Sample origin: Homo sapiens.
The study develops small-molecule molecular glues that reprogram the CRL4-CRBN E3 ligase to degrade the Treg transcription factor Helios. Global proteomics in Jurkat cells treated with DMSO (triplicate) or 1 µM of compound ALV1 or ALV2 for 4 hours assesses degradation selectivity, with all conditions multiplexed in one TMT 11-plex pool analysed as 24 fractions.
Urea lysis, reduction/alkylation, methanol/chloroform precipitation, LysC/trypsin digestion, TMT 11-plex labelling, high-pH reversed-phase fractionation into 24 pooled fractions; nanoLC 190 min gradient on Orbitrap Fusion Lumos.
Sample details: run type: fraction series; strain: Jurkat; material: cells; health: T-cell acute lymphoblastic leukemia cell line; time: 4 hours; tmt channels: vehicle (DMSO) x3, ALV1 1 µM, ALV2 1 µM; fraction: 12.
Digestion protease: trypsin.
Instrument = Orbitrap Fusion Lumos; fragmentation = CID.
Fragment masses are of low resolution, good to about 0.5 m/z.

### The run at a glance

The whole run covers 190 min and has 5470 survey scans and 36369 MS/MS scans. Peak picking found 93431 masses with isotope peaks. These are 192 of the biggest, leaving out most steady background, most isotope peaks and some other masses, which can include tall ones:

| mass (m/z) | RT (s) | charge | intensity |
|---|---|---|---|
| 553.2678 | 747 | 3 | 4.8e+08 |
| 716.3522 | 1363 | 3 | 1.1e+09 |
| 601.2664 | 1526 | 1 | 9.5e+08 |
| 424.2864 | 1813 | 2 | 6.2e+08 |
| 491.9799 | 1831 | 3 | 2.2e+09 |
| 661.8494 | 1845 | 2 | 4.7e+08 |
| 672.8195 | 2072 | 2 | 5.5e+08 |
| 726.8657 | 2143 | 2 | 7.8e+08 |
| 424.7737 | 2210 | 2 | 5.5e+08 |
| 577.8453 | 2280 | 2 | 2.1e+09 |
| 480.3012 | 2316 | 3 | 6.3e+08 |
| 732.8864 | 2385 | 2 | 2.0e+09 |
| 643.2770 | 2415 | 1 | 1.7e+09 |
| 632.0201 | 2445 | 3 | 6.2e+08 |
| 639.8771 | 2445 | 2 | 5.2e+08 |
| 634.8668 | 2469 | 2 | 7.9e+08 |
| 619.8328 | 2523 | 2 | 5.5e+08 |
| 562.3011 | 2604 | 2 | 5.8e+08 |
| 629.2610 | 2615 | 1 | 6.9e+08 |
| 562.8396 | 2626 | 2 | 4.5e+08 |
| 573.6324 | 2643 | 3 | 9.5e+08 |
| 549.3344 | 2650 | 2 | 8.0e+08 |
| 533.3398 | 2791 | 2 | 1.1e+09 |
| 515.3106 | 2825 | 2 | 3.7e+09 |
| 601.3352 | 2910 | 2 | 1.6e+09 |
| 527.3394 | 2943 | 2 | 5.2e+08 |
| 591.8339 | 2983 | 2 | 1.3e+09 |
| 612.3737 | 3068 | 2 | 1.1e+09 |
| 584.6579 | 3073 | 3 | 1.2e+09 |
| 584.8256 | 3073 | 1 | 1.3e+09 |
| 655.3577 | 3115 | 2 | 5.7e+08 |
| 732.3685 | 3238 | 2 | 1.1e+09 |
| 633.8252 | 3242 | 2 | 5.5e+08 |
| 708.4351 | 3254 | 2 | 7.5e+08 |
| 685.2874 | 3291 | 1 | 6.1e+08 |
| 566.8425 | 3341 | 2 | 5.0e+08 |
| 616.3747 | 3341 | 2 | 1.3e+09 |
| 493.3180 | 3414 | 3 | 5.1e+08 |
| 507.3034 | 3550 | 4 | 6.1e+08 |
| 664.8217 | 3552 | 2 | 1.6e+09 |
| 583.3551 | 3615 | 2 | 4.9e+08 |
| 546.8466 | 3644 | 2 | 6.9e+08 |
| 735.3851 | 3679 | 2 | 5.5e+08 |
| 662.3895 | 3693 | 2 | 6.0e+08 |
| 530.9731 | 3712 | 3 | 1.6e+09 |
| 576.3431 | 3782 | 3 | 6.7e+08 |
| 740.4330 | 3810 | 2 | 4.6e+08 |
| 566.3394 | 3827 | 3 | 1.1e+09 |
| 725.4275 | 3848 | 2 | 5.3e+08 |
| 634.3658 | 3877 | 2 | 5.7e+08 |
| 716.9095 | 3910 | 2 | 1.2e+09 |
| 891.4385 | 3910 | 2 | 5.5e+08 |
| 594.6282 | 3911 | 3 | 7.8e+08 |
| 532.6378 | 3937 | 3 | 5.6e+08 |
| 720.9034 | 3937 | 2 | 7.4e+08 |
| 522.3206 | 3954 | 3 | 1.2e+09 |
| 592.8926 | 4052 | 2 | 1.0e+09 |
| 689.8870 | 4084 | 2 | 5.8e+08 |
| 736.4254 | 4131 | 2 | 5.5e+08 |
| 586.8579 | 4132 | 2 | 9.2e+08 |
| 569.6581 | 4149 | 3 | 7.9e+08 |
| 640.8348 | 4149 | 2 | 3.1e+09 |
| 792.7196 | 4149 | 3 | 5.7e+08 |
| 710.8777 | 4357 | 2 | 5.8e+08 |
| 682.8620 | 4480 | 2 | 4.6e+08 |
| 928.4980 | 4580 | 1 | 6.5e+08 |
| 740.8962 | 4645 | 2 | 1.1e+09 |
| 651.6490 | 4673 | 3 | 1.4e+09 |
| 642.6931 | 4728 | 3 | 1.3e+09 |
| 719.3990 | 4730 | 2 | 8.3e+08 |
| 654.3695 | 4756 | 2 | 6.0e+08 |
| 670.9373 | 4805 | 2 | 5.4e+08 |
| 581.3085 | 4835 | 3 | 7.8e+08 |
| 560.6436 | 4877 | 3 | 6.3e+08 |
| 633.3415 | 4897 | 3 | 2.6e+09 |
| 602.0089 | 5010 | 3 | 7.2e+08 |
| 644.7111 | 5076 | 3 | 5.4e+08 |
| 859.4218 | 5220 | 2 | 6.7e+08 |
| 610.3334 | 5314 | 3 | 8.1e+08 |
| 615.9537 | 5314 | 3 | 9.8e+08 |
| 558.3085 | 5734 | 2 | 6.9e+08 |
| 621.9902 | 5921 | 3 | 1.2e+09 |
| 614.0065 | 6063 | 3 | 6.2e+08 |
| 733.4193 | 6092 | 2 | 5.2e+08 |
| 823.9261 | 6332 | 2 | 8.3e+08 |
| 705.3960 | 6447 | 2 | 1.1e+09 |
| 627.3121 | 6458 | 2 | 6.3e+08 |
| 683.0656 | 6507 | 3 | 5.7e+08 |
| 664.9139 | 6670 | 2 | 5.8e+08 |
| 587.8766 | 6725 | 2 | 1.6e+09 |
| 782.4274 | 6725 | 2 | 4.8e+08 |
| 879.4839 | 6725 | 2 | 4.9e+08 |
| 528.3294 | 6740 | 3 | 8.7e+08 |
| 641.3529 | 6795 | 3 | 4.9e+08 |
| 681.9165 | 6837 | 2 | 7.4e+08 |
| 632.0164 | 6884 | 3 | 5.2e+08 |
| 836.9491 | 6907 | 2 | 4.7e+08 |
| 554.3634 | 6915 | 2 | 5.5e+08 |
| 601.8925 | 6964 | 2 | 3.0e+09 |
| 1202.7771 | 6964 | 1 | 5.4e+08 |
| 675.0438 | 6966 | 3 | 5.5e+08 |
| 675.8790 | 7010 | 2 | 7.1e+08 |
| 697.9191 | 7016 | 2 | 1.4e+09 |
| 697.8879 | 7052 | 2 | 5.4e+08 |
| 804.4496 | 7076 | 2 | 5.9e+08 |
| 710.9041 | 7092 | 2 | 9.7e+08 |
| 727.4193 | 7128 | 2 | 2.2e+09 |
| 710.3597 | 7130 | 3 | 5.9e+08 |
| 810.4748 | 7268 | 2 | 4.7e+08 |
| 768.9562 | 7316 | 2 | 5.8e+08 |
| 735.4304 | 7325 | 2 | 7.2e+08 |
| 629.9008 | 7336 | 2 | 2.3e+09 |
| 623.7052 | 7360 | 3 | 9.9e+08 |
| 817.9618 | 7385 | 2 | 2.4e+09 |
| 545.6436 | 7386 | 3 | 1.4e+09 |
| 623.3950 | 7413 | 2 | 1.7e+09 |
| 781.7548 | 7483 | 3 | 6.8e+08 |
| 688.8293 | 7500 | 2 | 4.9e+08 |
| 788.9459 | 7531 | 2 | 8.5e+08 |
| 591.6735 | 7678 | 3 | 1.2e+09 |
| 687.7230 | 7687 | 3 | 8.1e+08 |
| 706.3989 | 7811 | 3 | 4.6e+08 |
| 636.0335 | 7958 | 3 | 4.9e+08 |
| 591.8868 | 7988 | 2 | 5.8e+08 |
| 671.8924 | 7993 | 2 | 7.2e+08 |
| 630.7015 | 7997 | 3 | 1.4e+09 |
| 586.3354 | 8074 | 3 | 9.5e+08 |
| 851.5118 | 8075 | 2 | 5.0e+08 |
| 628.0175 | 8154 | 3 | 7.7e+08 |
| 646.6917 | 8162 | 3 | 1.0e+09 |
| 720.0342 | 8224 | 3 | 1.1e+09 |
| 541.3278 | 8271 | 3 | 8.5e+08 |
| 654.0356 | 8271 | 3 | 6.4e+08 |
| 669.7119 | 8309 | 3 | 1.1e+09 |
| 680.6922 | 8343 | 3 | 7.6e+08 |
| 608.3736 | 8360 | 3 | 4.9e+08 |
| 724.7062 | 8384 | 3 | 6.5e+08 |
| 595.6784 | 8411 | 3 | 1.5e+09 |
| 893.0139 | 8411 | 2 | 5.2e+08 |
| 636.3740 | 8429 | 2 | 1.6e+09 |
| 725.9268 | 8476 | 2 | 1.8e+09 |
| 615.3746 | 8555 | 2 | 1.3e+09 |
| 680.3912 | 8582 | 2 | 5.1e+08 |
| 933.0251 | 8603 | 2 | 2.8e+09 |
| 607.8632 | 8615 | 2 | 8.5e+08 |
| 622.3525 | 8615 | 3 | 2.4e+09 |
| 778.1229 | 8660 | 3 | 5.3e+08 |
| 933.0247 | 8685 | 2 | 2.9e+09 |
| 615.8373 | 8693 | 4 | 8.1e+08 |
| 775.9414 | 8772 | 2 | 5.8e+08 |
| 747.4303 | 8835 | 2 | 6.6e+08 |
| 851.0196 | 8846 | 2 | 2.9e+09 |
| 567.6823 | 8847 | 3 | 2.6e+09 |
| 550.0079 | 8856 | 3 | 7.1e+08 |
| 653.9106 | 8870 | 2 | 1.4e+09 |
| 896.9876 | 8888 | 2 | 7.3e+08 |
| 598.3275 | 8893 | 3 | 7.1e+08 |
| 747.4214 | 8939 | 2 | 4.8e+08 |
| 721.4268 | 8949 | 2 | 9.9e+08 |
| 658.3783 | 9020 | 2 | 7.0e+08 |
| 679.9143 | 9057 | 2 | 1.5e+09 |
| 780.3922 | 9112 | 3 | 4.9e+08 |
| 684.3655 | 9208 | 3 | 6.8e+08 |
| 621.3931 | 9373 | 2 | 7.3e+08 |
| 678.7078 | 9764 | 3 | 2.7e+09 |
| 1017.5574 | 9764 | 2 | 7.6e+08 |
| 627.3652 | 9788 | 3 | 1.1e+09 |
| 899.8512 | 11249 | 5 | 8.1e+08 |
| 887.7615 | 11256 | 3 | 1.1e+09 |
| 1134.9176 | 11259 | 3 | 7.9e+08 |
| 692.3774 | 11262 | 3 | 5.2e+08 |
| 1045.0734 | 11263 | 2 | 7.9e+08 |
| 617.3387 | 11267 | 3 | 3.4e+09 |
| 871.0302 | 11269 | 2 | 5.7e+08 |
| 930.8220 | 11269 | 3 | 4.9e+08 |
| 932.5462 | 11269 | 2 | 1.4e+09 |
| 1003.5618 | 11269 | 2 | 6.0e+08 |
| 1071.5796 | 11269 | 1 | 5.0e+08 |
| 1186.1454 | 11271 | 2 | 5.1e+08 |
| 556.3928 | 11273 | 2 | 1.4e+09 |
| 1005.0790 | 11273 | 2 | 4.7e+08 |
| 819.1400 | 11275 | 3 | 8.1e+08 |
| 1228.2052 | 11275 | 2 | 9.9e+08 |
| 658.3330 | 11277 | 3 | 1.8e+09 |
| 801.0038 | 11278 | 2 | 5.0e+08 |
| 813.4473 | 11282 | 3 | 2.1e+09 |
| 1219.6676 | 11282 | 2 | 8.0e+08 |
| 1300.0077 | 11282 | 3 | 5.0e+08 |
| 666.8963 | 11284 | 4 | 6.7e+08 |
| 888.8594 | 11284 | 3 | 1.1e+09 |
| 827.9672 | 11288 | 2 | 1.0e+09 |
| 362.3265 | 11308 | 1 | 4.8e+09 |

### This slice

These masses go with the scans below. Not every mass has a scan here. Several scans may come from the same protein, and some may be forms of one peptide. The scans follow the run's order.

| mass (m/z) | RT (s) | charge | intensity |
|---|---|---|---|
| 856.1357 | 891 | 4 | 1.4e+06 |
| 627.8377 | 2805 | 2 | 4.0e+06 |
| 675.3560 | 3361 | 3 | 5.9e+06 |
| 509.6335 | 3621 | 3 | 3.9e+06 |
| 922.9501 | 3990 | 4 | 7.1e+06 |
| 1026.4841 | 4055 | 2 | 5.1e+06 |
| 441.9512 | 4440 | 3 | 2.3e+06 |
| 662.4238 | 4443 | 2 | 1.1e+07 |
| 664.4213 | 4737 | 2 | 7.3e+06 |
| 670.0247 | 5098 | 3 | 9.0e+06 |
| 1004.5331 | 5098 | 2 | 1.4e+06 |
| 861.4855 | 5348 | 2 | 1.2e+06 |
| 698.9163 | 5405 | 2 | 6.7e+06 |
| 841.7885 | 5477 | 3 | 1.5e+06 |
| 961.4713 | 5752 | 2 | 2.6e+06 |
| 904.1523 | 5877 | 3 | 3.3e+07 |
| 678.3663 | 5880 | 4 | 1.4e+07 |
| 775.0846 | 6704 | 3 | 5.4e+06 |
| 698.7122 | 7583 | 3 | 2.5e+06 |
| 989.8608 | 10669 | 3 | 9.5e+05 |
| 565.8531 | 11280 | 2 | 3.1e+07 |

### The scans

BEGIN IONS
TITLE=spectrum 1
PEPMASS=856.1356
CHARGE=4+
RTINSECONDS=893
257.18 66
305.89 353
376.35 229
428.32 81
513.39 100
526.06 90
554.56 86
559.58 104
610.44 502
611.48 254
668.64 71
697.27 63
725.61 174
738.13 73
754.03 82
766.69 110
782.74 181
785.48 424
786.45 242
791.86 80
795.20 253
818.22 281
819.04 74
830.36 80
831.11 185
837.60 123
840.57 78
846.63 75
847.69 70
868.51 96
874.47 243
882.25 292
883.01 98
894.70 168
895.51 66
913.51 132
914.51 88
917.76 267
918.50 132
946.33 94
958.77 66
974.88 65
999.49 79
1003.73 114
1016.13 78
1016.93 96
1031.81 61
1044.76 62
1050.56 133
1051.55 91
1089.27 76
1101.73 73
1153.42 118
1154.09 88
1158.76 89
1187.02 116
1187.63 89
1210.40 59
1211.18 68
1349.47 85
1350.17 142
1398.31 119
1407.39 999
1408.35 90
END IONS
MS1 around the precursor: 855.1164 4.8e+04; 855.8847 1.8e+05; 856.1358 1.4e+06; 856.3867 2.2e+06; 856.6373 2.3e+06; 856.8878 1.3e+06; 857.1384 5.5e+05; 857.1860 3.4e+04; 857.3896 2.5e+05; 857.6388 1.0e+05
Labelled peaks:
376.35  y1 +K(+229.16)
513.39  y2 +H
257.18  y2++
610.44  y3 +P
305.89  y3++
840.57  y5 +DD
1003.73  y6 +Y
559.58  y7++ +N
738.13  y12++
795.20  y14++ +GG
894.70  y17++ +GAA
958.77  y19++ +GA
1187.02  y27++
918.50  y30+++ +DQH
428.32  b2 +(+229.16)-TD(-18.01)
785.48  b6
913.51  b7 +Q
1050.56  b8 +H
526.06  b8++
554.56  b9++ +G
668.64  b13++
754.03  b16++ +GGG
782.74  b17++ +G
818.22  b18++ +A
846.63  b19++ +G
882.25  b20++ +A
917.76  b21++ +A
946.33  b22++ +G
1153.42  b28++
1210.40  b29++ +N
1349.47  b31++ +YD
725.61  b15++ or y4
786.45  b6 13C
914.51  b7 13C
1051.55  b8 13C
Peptide: (+229.16)-TD(-18.01)NAGDQHGGGGGGGGGAGAAGGGGGGENYDDPHK(+229.16)
Est. probability: 0.40
Other possibilities: (+229.16)-T(-18.01)DNAGDQHGGGGGGGGGAGAAGGGGGGENYDDPHK(+229.16) - 0.30; (+229.16)-TDNAGD(-18.01)QHGGGGGGGGGAGAAGGGGGGENYDDPHK(+229.16) - 0.20
Source protein: Heterogeneous nuclear ribonucleoprotein L (HNRNPL, P14866)

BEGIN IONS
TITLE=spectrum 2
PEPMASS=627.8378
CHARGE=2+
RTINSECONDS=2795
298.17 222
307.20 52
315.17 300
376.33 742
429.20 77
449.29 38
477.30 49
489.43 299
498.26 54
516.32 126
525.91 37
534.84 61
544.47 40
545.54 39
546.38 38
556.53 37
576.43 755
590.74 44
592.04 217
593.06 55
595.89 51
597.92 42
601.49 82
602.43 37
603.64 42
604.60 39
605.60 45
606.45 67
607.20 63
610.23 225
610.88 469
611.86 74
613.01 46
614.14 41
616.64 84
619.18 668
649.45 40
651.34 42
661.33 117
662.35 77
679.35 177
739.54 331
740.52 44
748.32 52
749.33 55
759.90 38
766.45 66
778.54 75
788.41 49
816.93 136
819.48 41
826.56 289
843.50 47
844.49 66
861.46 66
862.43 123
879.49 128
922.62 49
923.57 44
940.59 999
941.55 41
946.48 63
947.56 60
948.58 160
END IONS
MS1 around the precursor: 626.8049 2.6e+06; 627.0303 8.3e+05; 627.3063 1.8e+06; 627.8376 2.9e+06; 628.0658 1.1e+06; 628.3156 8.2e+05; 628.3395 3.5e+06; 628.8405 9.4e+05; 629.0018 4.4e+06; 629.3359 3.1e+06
Labelled peaks:
376.33  y1 +K(+229.16)
489.43  y2 +I
576.43  y3 +S
739.54  y4 +Y
826.56  y5 +S
940.59  y6 +N
315.17  b2 +WQ
429.20  b3 +N
516.32  b4 +S
679.35  b5 +Y
766.45  b6 +S
879.49  b7 +I
922.62  y6-H2O
298.17  b2-NH3
498.26  b4-H2O
661.33  b5-H2O
748.32  b6-H2O
749.33  b6-NH3
861.46  b7-H2O
862.43  b7-NH3
651.34  a5
619.18  precursor-H2O++
740.52  y4 13C
941.55  y6 13C
Peptide: WQNSYSIK(+229.16)
Est. probability: 0.99
Source protein: Ubiquitin-conjugating enzyme E2 variant 2 (UBE2V2, Q15819) (or a close relative)

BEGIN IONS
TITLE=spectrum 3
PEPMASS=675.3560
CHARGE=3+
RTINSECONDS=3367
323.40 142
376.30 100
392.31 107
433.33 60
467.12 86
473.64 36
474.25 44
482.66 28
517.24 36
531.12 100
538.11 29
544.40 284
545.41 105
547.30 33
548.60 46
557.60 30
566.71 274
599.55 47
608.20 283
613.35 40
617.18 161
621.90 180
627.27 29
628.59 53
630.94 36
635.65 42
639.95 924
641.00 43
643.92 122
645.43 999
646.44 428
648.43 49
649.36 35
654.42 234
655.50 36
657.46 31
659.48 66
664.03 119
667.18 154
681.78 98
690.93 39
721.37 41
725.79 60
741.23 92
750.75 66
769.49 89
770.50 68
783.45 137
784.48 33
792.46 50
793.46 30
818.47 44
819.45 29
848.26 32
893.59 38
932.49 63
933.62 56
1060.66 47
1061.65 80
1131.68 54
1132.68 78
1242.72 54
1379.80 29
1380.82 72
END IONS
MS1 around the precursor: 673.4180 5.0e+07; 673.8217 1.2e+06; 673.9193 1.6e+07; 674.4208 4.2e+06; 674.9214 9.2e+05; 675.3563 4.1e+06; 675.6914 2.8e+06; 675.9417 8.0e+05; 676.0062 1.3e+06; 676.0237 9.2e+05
Labelled peaks:
376.30  y1 +K(+229.16)
433.33  y2 +G
645.43  y4 +PD
323.40  y4++
792.46  y5 +M(+15.99)
893.59  y6 +T
741.23  y11++
544.40  b3 +(+229.16)-NSL
769.49  b5 +PQ
932.49  b6 +Y
467.12  b6++
1060.66  b7 +Q
531.12  b7++
1131.68  b8 +A
566.71  b8++
617.18  b9++ +T
1379.80  b10 +M(+15.99)
608.20  b9-H2O++
681.78  b10-H2O++ or b10-NH3++
545.41  b3 13C
646.44  y4 13C
793.46  y5 13C
Peptide: (+229.16)-NSLPQYQATM(+15.99)PDGK(+229.16)
Est. probability: 0.99
Source protein: Zinc finger MYM-type protein 2 (ZMYM2, Q9UBW7)

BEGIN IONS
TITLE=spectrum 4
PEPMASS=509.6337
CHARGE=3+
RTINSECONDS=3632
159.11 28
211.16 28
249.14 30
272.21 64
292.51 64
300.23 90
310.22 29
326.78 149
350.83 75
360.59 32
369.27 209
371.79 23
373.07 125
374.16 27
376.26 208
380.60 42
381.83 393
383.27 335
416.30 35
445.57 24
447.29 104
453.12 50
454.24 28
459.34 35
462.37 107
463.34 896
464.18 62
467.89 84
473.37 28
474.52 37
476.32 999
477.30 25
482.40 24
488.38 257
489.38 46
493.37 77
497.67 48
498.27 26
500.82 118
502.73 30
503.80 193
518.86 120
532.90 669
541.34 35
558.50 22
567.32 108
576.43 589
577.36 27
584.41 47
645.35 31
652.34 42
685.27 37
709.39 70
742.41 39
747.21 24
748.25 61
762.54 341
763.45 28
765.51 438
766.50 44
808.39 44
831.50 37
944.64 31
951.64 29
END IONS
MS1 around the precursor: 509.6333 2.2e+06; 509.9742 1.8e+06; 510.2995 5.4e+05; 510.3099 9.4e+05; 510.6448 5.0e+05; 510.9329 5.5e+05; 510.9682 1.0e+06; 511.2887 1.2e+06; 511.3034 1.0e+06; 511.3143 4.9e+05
Labelled peaks:
376.26  y1 +K(+229.16)
463.34  y2 +S
576.43  y3 +I
762.54  y4 +W
381.83  y4++
652.34  b4
326.78  b4++
765.51  b5 +I
383.27  b5++
951.64  b6 +W
476.32  b6++
532.90  b7++ +I
558.50  y3-H2O
567.32  a3 or b8-H2O++
503.80  precursor-H2O+++
159.11  imm(W)
464.18  y2 13C
763.45  y4 13C
766.50  b5 13C
Peptide: (+229.16)-HNNGIWISK(+229.16)
Est. probability: 0.99
Source protein: Tudor domain-containing protein 7 (TDRD7, Q8NHU6)

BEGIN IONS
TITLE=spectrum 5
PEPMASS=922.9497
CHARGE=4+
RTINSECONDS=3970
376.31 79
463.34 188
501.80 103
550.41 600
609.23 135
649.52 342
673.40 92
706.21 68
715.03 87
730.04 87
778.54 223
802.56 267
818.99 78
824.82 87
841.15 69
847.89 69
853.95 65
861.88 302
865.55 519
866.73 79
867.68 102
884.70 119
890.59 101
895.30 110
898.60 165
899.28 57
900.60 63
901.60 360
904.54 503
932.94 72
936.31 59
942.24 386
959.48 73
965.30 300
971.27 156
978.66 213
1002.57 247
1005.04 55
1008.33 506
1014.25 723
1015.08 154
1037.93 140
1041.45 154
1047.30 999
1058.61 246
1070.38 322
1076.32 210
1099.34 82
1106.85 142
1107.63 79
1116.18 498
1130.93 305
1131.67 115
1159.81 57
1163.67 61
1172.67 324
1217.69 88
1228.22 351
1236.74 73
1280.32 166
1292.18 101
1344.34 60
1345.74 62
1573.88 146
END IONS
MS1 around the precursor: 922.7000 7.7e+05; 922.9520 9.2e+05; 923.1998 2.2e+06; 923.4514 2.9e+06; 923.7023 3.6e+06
Labelled peaks:
376.31  y1 +K(+229.16)
463.34  y2 +S
550.41  y3 +S
649.52  y4 +V
778.54  y5 +E
865.55  y6 +S
978.66  y7 +L
1106.85  y8 +Q
715.03  y11++ +GHQ
841.15  y13++ +HD
884.70  y14++ +S
1058.61  y17++ +SC(+57.02)T
1116.18  y18++ +D
1172.67  y19++ +L
1236.74  y20++ +Q
824.82  y20+++
1280.32  y21++ +S
853.95  y21+++
1344.34  y22++ +Q
673.40  b4
802.56  b5 +E
901.60  b6 +V
1002.57  b7 +T
501.80  b7++
1217.69  b9 +QS
1345.74  b10 +Q
730.04  b11++ +L
1573.88  b12 +D
1005.04  b16++
1130.93  b18++ +HD
1159.81  b19++ +G
1228.22  b20++ +H
1292.18  b21++ +Q
861.88  b21+++
904.54  b22+++ +Q
942.24  b23+++ +L
971.27  b24+++ +S
1014.25  b25+++ +E
1047.30  b26+++ +V
1076.32  b27+++ +S
1163.67  y19-H2O++
866.73  y6 13C
Peptide: (+229.16)-LNSEEVTQSQLDSC(+57.02)TSHDGHQQLSEVSSK(+229.16)
Est. probability: 0.99
Source protein: Trimethylguanosine synthase (TGS1, Q96RS0)

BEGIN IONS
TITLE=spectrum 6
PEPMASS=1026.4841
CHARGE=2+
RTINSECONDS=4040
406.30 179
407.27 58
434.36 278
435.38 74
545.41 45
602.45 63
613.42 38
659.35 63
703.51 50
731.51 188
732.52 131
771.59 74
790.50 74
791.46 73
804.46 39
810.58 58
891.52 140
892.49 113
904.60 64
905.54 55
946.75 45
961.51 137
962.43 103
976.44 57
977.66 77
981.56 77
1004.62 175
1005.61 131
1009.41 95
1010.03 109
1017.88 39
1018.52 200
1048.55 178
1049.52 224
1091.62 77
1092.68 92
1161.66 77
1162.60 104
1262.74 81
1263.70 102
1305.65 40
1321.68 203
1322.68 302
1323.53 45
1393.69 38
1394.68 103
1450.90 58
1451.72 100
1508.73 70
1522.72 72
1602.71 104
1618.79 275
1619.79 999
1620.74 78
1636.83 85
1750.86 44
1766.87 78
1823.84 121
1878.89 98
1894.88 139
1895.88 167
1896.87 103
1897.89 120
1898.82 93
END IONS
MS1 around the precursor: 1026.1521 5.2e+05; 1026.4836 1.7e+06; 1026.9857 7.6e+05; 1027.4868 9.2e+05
Labelled peaks:
545.41  y4
659.35  y5 +N
790.50  y6 +M
904.60  y7 +N
961.51  y8 +G
1048.55  y9 +S
1161.66  y10 +I
1321.68  y11 +C(+57.02)
1618.79  y14 +PAE
434.36  b2 +(+229.16)-GF
602.45  b4 +PA
731.51  b5 +E
891.52  b6 +C(+57.02)
1004.62  b7 +I
1091.62  b8 +S
1262.74  b10 +GN
1393.69  b11 +M
406.30  a2
703.51  a5
435.38  b2 13C
962.43  y8 13C
1005.61  b7 13C
Peptide: (+229.16)-GFPAEC(+57.02)ISGNMNQNQR
Est. probability: 0.99
Source protein: Probable ATP-dependent RNA helicase DDX20 (DDX20, Q9UHI6)

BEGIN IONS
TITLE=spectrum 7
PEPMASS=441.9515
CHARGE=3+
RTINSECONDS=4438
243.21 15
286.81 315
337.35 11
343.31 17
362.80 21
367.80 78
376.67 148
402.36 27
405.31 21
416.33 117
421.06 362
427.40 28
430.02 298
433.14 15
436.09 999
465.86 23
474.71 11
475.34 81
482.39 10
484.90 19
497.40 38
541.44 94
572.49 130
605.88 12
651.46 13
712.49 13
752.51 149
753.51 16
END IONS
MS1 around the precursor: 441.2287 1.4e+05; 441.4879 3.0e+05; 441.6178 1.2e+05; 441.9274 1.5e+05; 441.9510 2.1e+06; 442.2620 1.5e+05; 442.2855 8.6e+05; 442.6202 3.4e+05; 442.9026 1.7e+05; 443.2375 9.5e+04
Labelled peaks:
475.34  y2 +VK(+229.16)
572.49  y3 +P
286.81  y3++
343.31  b1 +(+229.16)-I
497.40  b3 +PG
651.46  b5 +PG
752.51  b6 +T
376.67  b6++
405.31  y6-H2O++
367.80  b6-H2O++
416.33  b7-H2O++
465.86  b8-H2O++
436.09  precursor-H2O+++
753.51  b6 13C
Peptide: (+229.16)-IPGPGTPVK(+229.16)
Est. probability: 0.99
Source protein: Signaling threshold-regulating transmembrane adapter 1 (SIT1, Q9Y3P8)

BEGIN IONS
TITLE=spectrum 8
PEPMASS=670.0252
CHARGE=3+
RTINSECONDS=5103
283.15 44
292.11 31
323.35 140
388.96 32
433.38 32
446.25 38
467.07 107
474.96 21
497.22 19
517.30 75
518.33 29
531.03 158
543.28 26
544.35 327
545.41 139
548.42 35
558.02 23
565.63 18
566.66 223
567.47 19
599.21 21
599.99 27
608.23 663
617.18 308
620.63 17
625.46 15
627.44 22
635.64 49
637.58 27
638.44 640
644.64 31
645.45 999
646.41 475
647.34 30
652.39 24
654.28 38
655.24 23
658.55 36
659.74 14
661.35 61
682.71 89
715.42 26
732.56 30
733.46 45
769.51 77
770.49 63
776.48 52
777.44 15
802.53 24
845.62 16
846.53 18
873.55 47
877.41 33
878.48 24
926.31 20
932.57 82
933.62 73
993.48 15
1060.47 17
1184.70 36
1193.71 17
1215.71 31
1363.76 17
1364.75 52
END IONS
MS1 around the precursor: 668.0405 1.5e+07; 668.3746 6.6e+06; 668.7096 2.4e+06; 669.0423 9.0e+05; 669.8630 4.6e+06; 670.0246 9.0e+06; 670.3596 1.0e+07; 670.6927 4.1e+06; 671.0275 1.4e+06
Compared with scan 3, this peptide measures about 15.99 Da lighter. Recurring here: that scan's b6, b6++, b7++, b8++, b9++, y2, y4 and y4++. Moved by the same mass: that scan's b10 to 1363.76, y5 to 776.48, y6 to 877.41.
Labelled peaks:
433.38  y2 +GK(+229.16)
548.42  y3 +D
645.45  y4 +P
323.35  y4++
776.48  y5 +M
388.96  y5++
877.41  y6 +T
474.96  y7++ +A
544.35  b3 +(+229.16)-NSL
769.51  b5 +PQ
932.57  b6 +Y
467.07  b6++
531.03  b7++ +Q
566.66  b8++ +A
617.18  b9++ +T
1363.76  b10 +M
682.71  b10++
627.44  y4-H2O
1215.71  b9-NH3
608.23  b9-H2O++
545.41  b3 13C
646.41  y4 13C
777.44  y5 13C
Peptide: (+229.16)-NSLPQYQATMPDGK(+229.16)
Est. probability: 0.99
Source protein: Zinc finger MYM-type protein 2 (ZMYM2, Q9UBW7)

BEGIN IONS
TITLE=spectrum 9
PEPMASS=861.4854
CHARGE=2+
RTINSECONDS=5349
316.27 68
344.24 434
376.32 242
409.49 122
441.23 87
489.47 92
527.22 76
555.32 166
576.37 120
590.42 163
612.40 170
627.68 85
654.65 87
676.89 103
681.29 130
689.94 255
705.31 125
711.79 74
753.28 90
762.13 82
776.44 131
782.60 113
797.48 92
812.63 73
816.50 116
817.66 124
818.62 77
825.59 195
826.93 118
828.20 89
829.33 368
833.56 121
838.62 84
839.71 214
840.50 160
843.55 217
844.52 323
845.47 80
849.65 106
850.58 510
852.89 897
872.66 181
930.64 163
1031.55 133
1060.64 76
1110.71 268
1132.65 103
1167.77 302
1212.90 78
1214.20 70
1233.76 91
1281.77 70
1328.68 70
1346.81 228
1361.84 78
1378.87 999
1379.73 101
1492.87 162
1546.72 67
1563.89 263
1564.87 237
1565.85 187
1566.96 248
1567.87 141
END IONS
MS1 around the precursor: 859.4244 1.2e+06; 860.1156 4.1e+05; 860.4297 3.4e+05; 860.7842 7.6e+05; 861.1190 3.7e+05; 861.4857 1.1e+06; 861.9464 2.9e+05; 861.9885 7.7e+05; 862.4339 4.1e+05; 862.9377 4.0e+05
Labelled peaks:
376.32  y1 +K(+229.16)
489.47  y2 +L
590.42  y3 +T
850.58  y5 +PY
1110.71  y7 +PY
1167.77  y8 +G
1281.77  y9 +N
1378.87  y10 +P
689.94  y10++
344.24  b1 +(+229.16)-N
441.23  b2 +P
555.32  b3 +N
612.40  b4 +G
872.66  b6 +PY
1132.65  b8 +PY
1233.76  b9 +T
1346.81  b10 +L
833.56  y5-NH3
1361.84  y10-NH3
1328.68  b10-H2O
316.27  a1
844.52  a6
852.89  precursor-H2O++
1379.73  y10 13C
Peptide: (+229.16)-NPNGPYPYTLK(+229.16)
Est. probability: 0.99
Source protein: Heterogeneous nuclear ribonucleoprotein L (HNRNPL, P14866)

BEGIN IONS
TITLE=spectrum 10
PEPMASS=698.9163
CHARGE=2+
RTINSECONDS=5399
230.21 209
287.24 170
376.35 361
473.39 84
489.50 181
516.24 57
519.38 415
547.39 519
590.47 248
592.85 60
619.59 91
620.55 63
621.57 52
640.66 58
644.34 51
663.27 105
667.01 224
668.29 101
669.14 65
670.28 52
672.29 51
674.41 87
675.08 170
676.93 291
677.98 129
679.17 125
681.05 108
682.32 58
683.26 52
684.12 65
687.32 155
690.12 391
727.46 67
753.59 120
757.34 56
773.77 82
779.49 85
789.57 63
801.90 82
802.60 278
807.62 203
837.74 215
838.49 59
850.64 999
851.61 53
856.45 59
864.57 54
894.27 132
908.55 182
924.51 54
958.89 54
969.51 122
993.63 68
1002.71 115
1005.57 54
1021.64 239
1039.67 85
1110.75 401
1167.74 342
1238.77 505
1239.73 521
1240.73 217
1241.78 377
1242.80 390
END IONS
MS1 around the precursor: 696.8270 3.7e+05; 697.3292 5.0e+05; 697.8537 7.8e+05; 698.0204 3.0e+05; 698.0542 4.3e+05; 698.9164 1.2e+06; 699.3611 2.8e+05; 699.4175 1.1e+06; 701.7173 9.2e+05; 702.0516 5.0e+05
Compared with scan 9, this peptide measures about 325.14 Da lighter. The peaks in common include that scan's y1, y2, y3, y5 and y7. Moved by the same mass: that scan's b4 to 287.24 (b1 here), b6 to 547.39 (b3 here), b8 to 807.62 (b5 here), b9 to 908.55 (b6 here), b10 to 1021.64 (b7 here).
Labelled peaks:
376.35  y1 +K(+229.16)
489.50  y2 +L
590.47  y3 +T
753.59  y4 +Y
850.64  y5 +P
1110.75  y7 +PY
287.24  b1 +(+229.16)-G
547.39  b3 +PY
644.34  b4 +P
807.62  b5 +Y
908.55  b6 +T
1021.64  b7 +L
789.57  b5-H2O
519.38  a3
779.49  a5
993.63  a7
690.12  precursor-H2O++
851.61  y5 13C
Peptide: (+229.16)-GPYPYTLK(+229.16)
Est. probability: 0.99
Source protein: Heterogeneous nuclear ribonucleoprotein L (HNRNPL, P14866)

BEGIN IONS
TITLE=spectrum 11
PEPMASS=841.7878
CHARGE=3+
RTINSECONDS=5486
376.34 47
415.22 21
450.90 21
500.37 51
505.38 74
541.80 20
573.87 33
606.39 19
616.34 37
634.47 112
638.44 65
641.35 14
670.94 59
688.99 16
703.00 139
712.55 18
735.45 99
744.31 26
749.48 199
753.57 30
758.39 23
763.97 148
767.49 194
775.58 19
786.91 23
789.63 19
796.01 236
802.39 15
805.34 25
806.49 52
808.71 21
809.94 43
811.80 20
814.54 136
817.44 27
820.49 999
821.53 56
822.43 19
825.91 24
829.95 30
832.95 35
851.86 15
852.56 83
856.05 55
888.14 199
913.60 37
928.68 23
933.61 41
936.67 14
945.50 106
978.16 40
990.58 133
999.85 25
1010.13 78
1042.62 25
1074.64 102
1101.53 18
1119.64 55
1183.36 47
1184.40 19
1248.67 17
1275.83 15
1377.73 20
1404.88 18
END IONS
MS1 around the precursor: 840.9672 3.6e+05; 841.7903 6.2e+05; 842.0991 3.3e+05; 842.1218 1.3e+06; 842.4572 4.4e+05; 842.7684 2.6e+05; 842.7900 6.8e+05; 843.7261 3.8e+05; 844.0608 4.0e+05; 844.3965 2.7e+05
Labelled peaks:
376.34  y1 +K(+229.16)
505.38  y2 +E
634.47  y3 +E
749.48  y4 +D
820.49  y5 +A
933.61  y6 +L
990.58  y7 +G
1119.64  y8 +E
1248.67  y9 +E
1377.73  y10 +E
928.68  b4
999.85  b5 +A
500.37  b5++
573.87  b6++ +M(+15.99)
1275.83  b7 +E
638.44  b7++
1404.88  b8 +E
703.00  b8++
767.49  b9++ +E
796.01  b10++ +G
852.56  b11++ +L
888.14  b12++ +A
945.50  b13++ +D
1010.13  b14++ +E
1074.64  b15++ +E
821.53  y5 13C
Peptide: (+229.16)-K(+229.16)LEVAM(+15.99)EEEGLADEEK(+229.16)
Est. probability: 0.99
Source protein: Serine/threonine-protein kinase 38-like (STK38L, Q9Y2H1)

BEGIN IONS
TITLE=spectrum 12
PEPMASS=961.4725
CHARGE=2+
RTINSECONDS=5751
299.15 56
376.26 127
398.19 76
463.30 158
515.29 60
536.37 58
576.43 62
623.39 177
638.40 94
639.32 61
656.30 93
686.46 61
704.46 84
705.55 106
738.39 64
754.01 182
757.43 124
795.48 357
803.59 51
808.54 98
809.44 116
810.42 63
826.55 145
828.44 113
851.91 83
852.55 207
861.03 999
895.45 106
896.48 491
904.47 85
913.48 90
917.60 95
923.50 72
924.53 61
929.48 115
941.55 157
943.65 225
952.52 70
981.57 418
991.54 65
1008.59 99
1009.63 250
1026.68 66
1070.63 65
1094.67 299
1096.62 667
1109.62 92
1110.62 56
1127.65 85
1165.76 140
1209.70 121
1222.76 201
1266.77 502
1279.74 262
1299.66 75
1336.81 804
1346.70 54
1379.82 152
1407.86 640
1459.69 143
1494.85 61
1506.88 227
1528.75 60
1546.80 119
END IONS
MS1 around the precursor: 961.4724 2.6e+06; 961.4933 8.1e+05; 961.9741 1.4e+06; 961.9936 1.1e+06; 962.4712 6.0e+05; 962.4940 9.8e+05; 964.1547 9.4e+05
Labelled peaks:
376.26  y1 +K(+229.16)
536.37  y2 +C(+57.02)
623.39  y3 +S
738.39  y4 +D
795.48  y5 +G
896.48  y6 +T
1009.63  y7 +L
1096.62  y8 +S
1209.70  y9 +L
1266.77  y10 +G
1379.82  y11 +L
1494.85  y12 +D
861.03  y14++ +PE
904.47  y15++ +S
299.15  b3 +NSP
656.30  b6 +EDL
826.55  b8 +GL
913.48  b9 +S
1026.68  b10 +L
1127.65  b11 +T
1299.66  b13 +GD
1546.80  b15 +SC(+57.02)
991.54  y7-H2O
803.59  y13-H2O++
638.40  b6-H2O
808.54  b8-H2O
809.44  b8-NH3
895.45  b9-H2O
1008.59  b10-H2O
1109.62  b11-H2O
1528.75  b15-H2O
515.29  a5
952.52  precursor-H2O++
810.42  b8-NH3 13C
Peptide: NSPEDLGLSLTGDSC(+57.02)K(+229.16)
Est. probability: 0.99
Source protein: TP53-binding protein 1 (TP53BP1, Q12888)

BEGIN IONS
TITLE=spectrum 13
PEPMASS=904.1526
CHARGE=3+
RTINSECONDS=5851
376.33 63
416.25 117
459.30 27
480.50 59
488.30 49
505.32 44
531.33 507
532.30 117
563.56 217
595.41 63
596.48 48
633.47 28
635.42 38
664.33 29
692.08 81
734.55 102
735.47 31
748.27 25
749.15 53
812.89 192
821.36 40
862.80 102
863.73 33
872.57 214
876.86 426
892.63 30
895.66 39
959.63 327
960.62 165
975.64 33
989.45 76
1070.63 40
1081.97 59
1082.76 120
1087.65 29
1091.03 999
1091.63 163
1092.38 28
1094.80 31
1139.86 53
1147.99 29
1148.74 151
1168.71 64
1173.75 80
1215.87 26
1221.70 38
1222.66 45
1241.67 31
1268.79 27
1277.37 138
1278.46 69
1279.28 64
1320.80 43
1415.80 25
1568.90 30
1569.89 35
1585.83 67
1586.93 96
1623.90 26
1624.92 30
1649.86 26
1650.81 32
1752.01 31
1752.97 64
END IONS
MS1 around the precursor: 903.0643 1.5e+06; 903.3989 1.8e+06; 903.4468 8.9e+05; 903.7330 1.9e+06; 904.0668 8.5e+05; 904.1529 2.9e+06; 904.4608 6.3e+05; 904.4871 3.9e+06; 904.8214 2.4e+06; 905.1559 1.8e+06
Labelled peaks:
376.33  y1 +K(+229.16)
505.32  y2 +E
633.47  y3 +Q
734.55  y4 +T
862.80  y5 +Q
959.63  y6 +P
480.50  y6++
1087.65  y7 +Q
1215.87  y8 +Q
1585.83  y11 +QEL
1091.03  y16++
416.25  b2 +(+229.16)-AD
531.33  b3 +D
563.56  b8++
692.08  b10++ +QE
1623.90  b12 +LQ
812.89  b12++
1752.01  b13 +Q
876.86  b13++
488.30  y2-NH3
1070.63  y7-NH3
1568.90  y11-NH3
532.30  b3 13C
735.47  y4 13C
863.73  y5 13C
960.62  y6 13C
1569.89  y11-NH3 13C
1624.92  b12 13C
Peptide: (+229.16)-ADDPLRLDQELQQPQTQEK(+229.16)
Est. probability: 0.99
Source protein: TP53-binding protein 1 (TP53BP1, Q12888)

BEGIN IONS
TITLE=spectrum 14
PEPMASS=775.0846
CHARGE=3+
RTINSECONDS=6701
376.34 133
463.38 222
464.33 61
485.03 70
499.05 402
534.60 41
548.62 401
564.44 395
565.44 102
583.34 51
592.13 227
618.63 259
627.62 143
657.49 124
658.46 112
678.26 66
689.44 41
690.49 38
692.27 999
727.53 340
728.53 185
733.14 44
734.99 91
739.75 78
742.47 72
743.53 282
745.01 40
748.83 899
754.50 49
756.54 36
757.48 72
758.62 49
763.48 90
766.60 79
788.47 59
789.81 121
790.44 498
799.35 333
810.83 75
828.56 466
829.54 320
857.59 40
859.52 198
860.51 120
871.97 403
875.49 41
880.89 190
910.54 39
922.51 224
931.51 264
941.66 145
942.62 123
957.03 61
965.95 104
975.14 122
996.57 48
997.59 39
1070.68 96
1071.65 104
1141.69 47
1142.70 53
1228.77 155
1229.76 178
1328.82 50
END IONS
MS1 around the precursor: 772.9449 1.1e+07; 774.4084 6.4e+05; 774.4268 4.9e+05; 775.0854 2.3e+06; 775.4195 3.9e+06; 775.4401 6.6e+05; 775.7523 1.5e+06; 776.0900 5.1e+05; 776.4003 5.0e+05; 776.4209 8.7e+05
Labelled peaks:
376.34  y1 +K(+229.16)
463.38  y2 +S
564.44  y3 +T
727.53  y4 +Y
828.56  y5 +T
941.66  y6 +I
1070.68  y7 +E
1141.69  y8 +A
1228.77  y9 +S
733.14  y11++ +HV
689.44  b4
788.47  b5 +V
859.52  b6 +A
996.57  b7 +H
499.05  b7++
548.62  b8++ +V
592.13  b9++ +S
627.62  b10++ +A
692.27  b11++ +E
748.83  b12++ +I
799.35  b13++ +T
880.89  b14++ +Y
618.63  b10-H2O++
464.33  y2 13C
565.44  y3 13C
728.53  y4 13C
829.54  y5 13C
860.51  b6 13C
997.59  b7 13C
Peptide: (+229.16)-C(+57.02)IGEVAHVSAEITYTSK(+229.16)
Est. probability: 0.99
Source protein: Cytosolic acyl coenzyme A thioester hydrolase (ACOT7, O00154) (or a close relative)

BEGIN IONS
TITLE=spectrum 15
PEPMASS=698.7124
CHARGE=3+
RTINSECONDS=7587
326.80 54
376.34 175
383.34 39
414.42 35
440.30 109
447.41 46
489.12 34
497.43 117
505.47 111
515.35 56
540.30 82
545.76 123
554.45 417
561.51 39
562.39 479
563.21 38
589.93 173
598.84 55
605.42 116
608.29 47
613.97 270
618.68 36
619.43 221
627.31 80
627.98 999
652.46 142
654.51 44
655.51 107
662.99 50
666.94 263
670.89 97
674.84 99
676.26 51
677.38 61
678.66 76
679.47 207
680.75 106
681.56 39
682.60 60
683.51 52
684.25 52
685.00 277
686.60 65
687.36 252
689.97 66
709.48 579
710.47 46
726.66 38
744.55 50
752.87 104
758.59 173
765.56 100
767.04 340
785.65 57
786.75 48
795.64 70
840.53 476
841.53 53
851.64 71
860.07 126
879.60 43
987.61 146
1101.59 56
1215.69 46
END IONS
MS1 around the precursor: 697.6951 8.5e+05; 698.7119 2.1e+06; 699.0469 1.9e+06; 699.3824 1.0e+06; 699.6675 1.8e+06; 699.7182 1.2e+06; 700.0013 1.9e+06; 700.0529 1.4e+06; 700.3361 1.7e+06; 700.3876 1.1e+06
Labelled peaks:
376.34  y1 +K(+229.16)
505.47  y2 +Q(+0.98)
562.39  y3 +G
709.48  y4 +F
840.53  y5 +M
987.61  y6 +F
1101.59  y7 +N
1215.69  y8 +N
608.29  y8++
414.42  b2 +(+229.16)-AI
515.35  b3 +T
652.46  b4 +H
326.80  b4++
765.56  b5 +L
383.34  b5++
879.60  b6 +N
440.30  b6++
554.45  b8++ +NN
627.98  b9++ +F
767.04  b11++ +MF
795.64  b12++ +G
860.07  b13++ +Q(+0.98)
497.43  b3-H2O or b7++
563.21  y3 13C
710.47  y4 13C
841.53  y5 13C
Peptide: (+229.16)-AITHLNNNFMFGQ(+0.98)K(+229.16)
Est. probability: 0.99
Source protein: Heterogeneous nuclear ribonucleoprotein L (HNRNPL, P14866)

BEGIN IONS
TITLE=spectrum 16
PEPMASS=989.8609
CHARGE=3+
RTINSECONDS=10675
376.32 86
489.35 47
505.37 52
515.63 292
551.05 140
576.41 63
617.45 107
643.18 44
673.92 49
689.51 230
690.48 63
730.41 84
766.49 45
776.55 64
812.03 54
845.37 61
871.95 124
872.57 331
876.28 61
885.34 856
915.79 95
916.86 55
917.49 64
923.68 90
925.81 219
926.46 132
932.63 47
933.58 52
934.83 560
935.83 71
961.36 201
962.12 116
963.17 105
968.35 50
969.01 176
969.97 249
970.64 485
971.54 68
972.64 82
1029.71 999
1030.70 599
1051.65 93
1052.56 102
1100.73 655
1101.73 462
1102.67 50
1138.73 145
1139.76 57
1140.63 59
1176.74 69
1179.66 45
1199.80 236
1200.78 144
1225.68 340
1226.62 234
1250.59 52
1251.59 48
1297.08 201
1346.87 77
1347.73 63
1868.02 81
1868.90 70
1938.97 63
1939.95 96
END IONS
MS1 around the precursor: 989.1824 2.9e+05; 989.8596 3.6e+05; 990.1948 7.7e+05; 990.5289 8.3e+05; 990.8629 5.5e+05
Labelled peaks:
376.32  y1 +K(+229.16)
489.35  y2 +L
617.45  y3 +Q
730.41  y4 +I
932.63  y6 +SD
1029.71  y7 +P
515.63  y7++
1100.73  y8 +A
551.05  y8++
1199.80  y9 +V
1346.87  y10 +F
673.92  y10++
766.49  y12++ +GQ
871.95  y14++ +PN
915.79  y15++ +S
505.37  b2 +(+229.16)-FQ
576.41  b3 +A
689.51  b4 +L
776.55  b5 +S
923.68  b6 +M(+15.99)
1051.65  b7 +Q
1138.73  b8 +S
1225.68  b9 +S
885.34  b14++
1868.02  b15 +V
934.83  b15++
1938.97  b16 +A
969.97  b16++
1297.08  b22++
925.81  b15-H2O++
690.48  b4 13C
1030.70  y7 13C
1101.73  y8 13C
1139.76  b8 13C
1200.78  y9 13C
1226.62  b9 13C
1347.73  y10 13C
1868.90  b15 13C
Peptide: (+229.16)-FQALSM(+15.99)QSSPNGQFVAPSDIQLK(+229.16)
Est. probability: 0.99
Source protein: Zinc finger MYM-type protein 2 (ZMYM2, Q9UBW7)

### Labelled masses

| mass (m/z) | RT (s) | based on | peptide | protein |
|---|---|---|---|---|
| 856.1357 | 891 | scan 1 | (+229.16)-TD(-18.01)NAGDQHGGGGGGGGGAGAAGGGGGGENYDDPHK(+229.16) (site uncertain) | HNRNPL |
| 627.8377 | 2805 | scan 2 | WQNSYSIK(+229.16) | UBE2V2 (or a close relative) |
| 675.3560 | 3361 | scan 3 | (+229.16)-NSLPQYQATM(+15.99)PDGK(+229.16) | ZMYM2 |
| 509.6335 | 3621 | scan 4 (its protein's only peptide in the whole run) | (+229.16)-HNNGIWISK(+229.16) | TDRD7 (rests on one peptide) |
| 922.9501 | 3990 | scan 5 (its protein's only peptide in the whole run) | (+229.16)-LNSEEVTQSQLDSC(+57.02)TSHDGHQQLSEVSSK(+229.16) | TGS1 (rests on one peptide) |
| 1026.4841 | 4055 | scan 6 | (+229.16)-GFPAEC(+57.02)ISGNMNQNQR | DDX20 |
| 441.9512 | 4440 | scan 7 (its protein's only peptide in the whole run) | (+229.16)-IPGPGTPVK(+229.16) | SIT1 (rests on one peptide) |
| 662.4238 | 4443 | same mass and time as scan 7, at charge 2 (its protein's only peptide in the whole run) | (+229.16)-IPGPGTPVK(+229.16) | SIT1 (rests on one peptide) |
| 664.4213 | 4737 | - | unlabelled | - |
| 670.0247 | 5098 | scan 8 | (+229.16)-NSLPQYQATMPDGK(+229.16) | ZMYM2 |
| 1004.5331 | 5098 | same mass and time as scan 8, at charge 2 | (+229.16)-NSLPQYQATMPDGK(+229.16) | ZMYM2 |
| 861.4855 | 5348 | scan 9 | (+229.16)-NPNGPYPYTLK(+229.16) | HNRNPL |
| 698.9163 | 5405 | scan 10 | (+229.16)-GPYPYTLK(+229.16) | HNRNPL |
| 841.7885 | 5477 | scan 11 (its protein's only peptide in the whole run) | (+229.16)-K(+229.16)LEVAM(+15.99)EEEGLADEEK(+229.16) | STK38L (rests on one peptide) |
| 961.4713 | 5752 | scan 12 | NSPEDLGLSLTGDSC(+57.02)K(+229.16) | TP53BP1 |
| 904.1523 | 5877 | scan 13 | (+229.16)-ADDPLRLDQELQQPQTQEK(+229.16) | TP53BP1 |
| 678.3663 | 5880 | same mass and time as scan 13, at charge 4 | (+229.16)-ADDPLRLDQELQQPQTQEK(+229.16) | TP53BP1 |
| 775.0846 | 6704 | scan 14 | (+229.16)-C(+57.02)IGEVAHVSAEITYTSK(+229.16) | ACOT7 (or a close relative) |
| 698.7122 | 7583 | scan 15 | (+229.16)-AITHLNNNFMFGQ(+0.98)K(+229.16) | HNRNPL |
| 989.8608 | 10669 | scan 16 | (+229.16)-FQALSM(+15.99)QSSPNGQFVAPSDIQLK(+229.16) | ZMYM2 |
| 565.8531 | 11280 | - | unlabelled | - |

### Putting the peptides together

- Scans 1, 9, 10 and 15: 4 peptides of Heterogeneous nuclear ribonucleoprotein L (HNRNPL, P14866). These scans cover residues 63-97, 435-448 and 569-579 of its 589 residues.
- Scans 3, 8 and 16: 2 peptides of Zinc finger MYM-type protein 2 (ZMYM2, Q9UBW7). These scans cover residues 590-603 and 616-638 of its 1377 residues.
- Scans 12 and 13: 2 peptides of TP53-binding protein 1 (TP53BP1, Q12888). These scans cover residues 499-514 and 840-858 of its 1972 residues.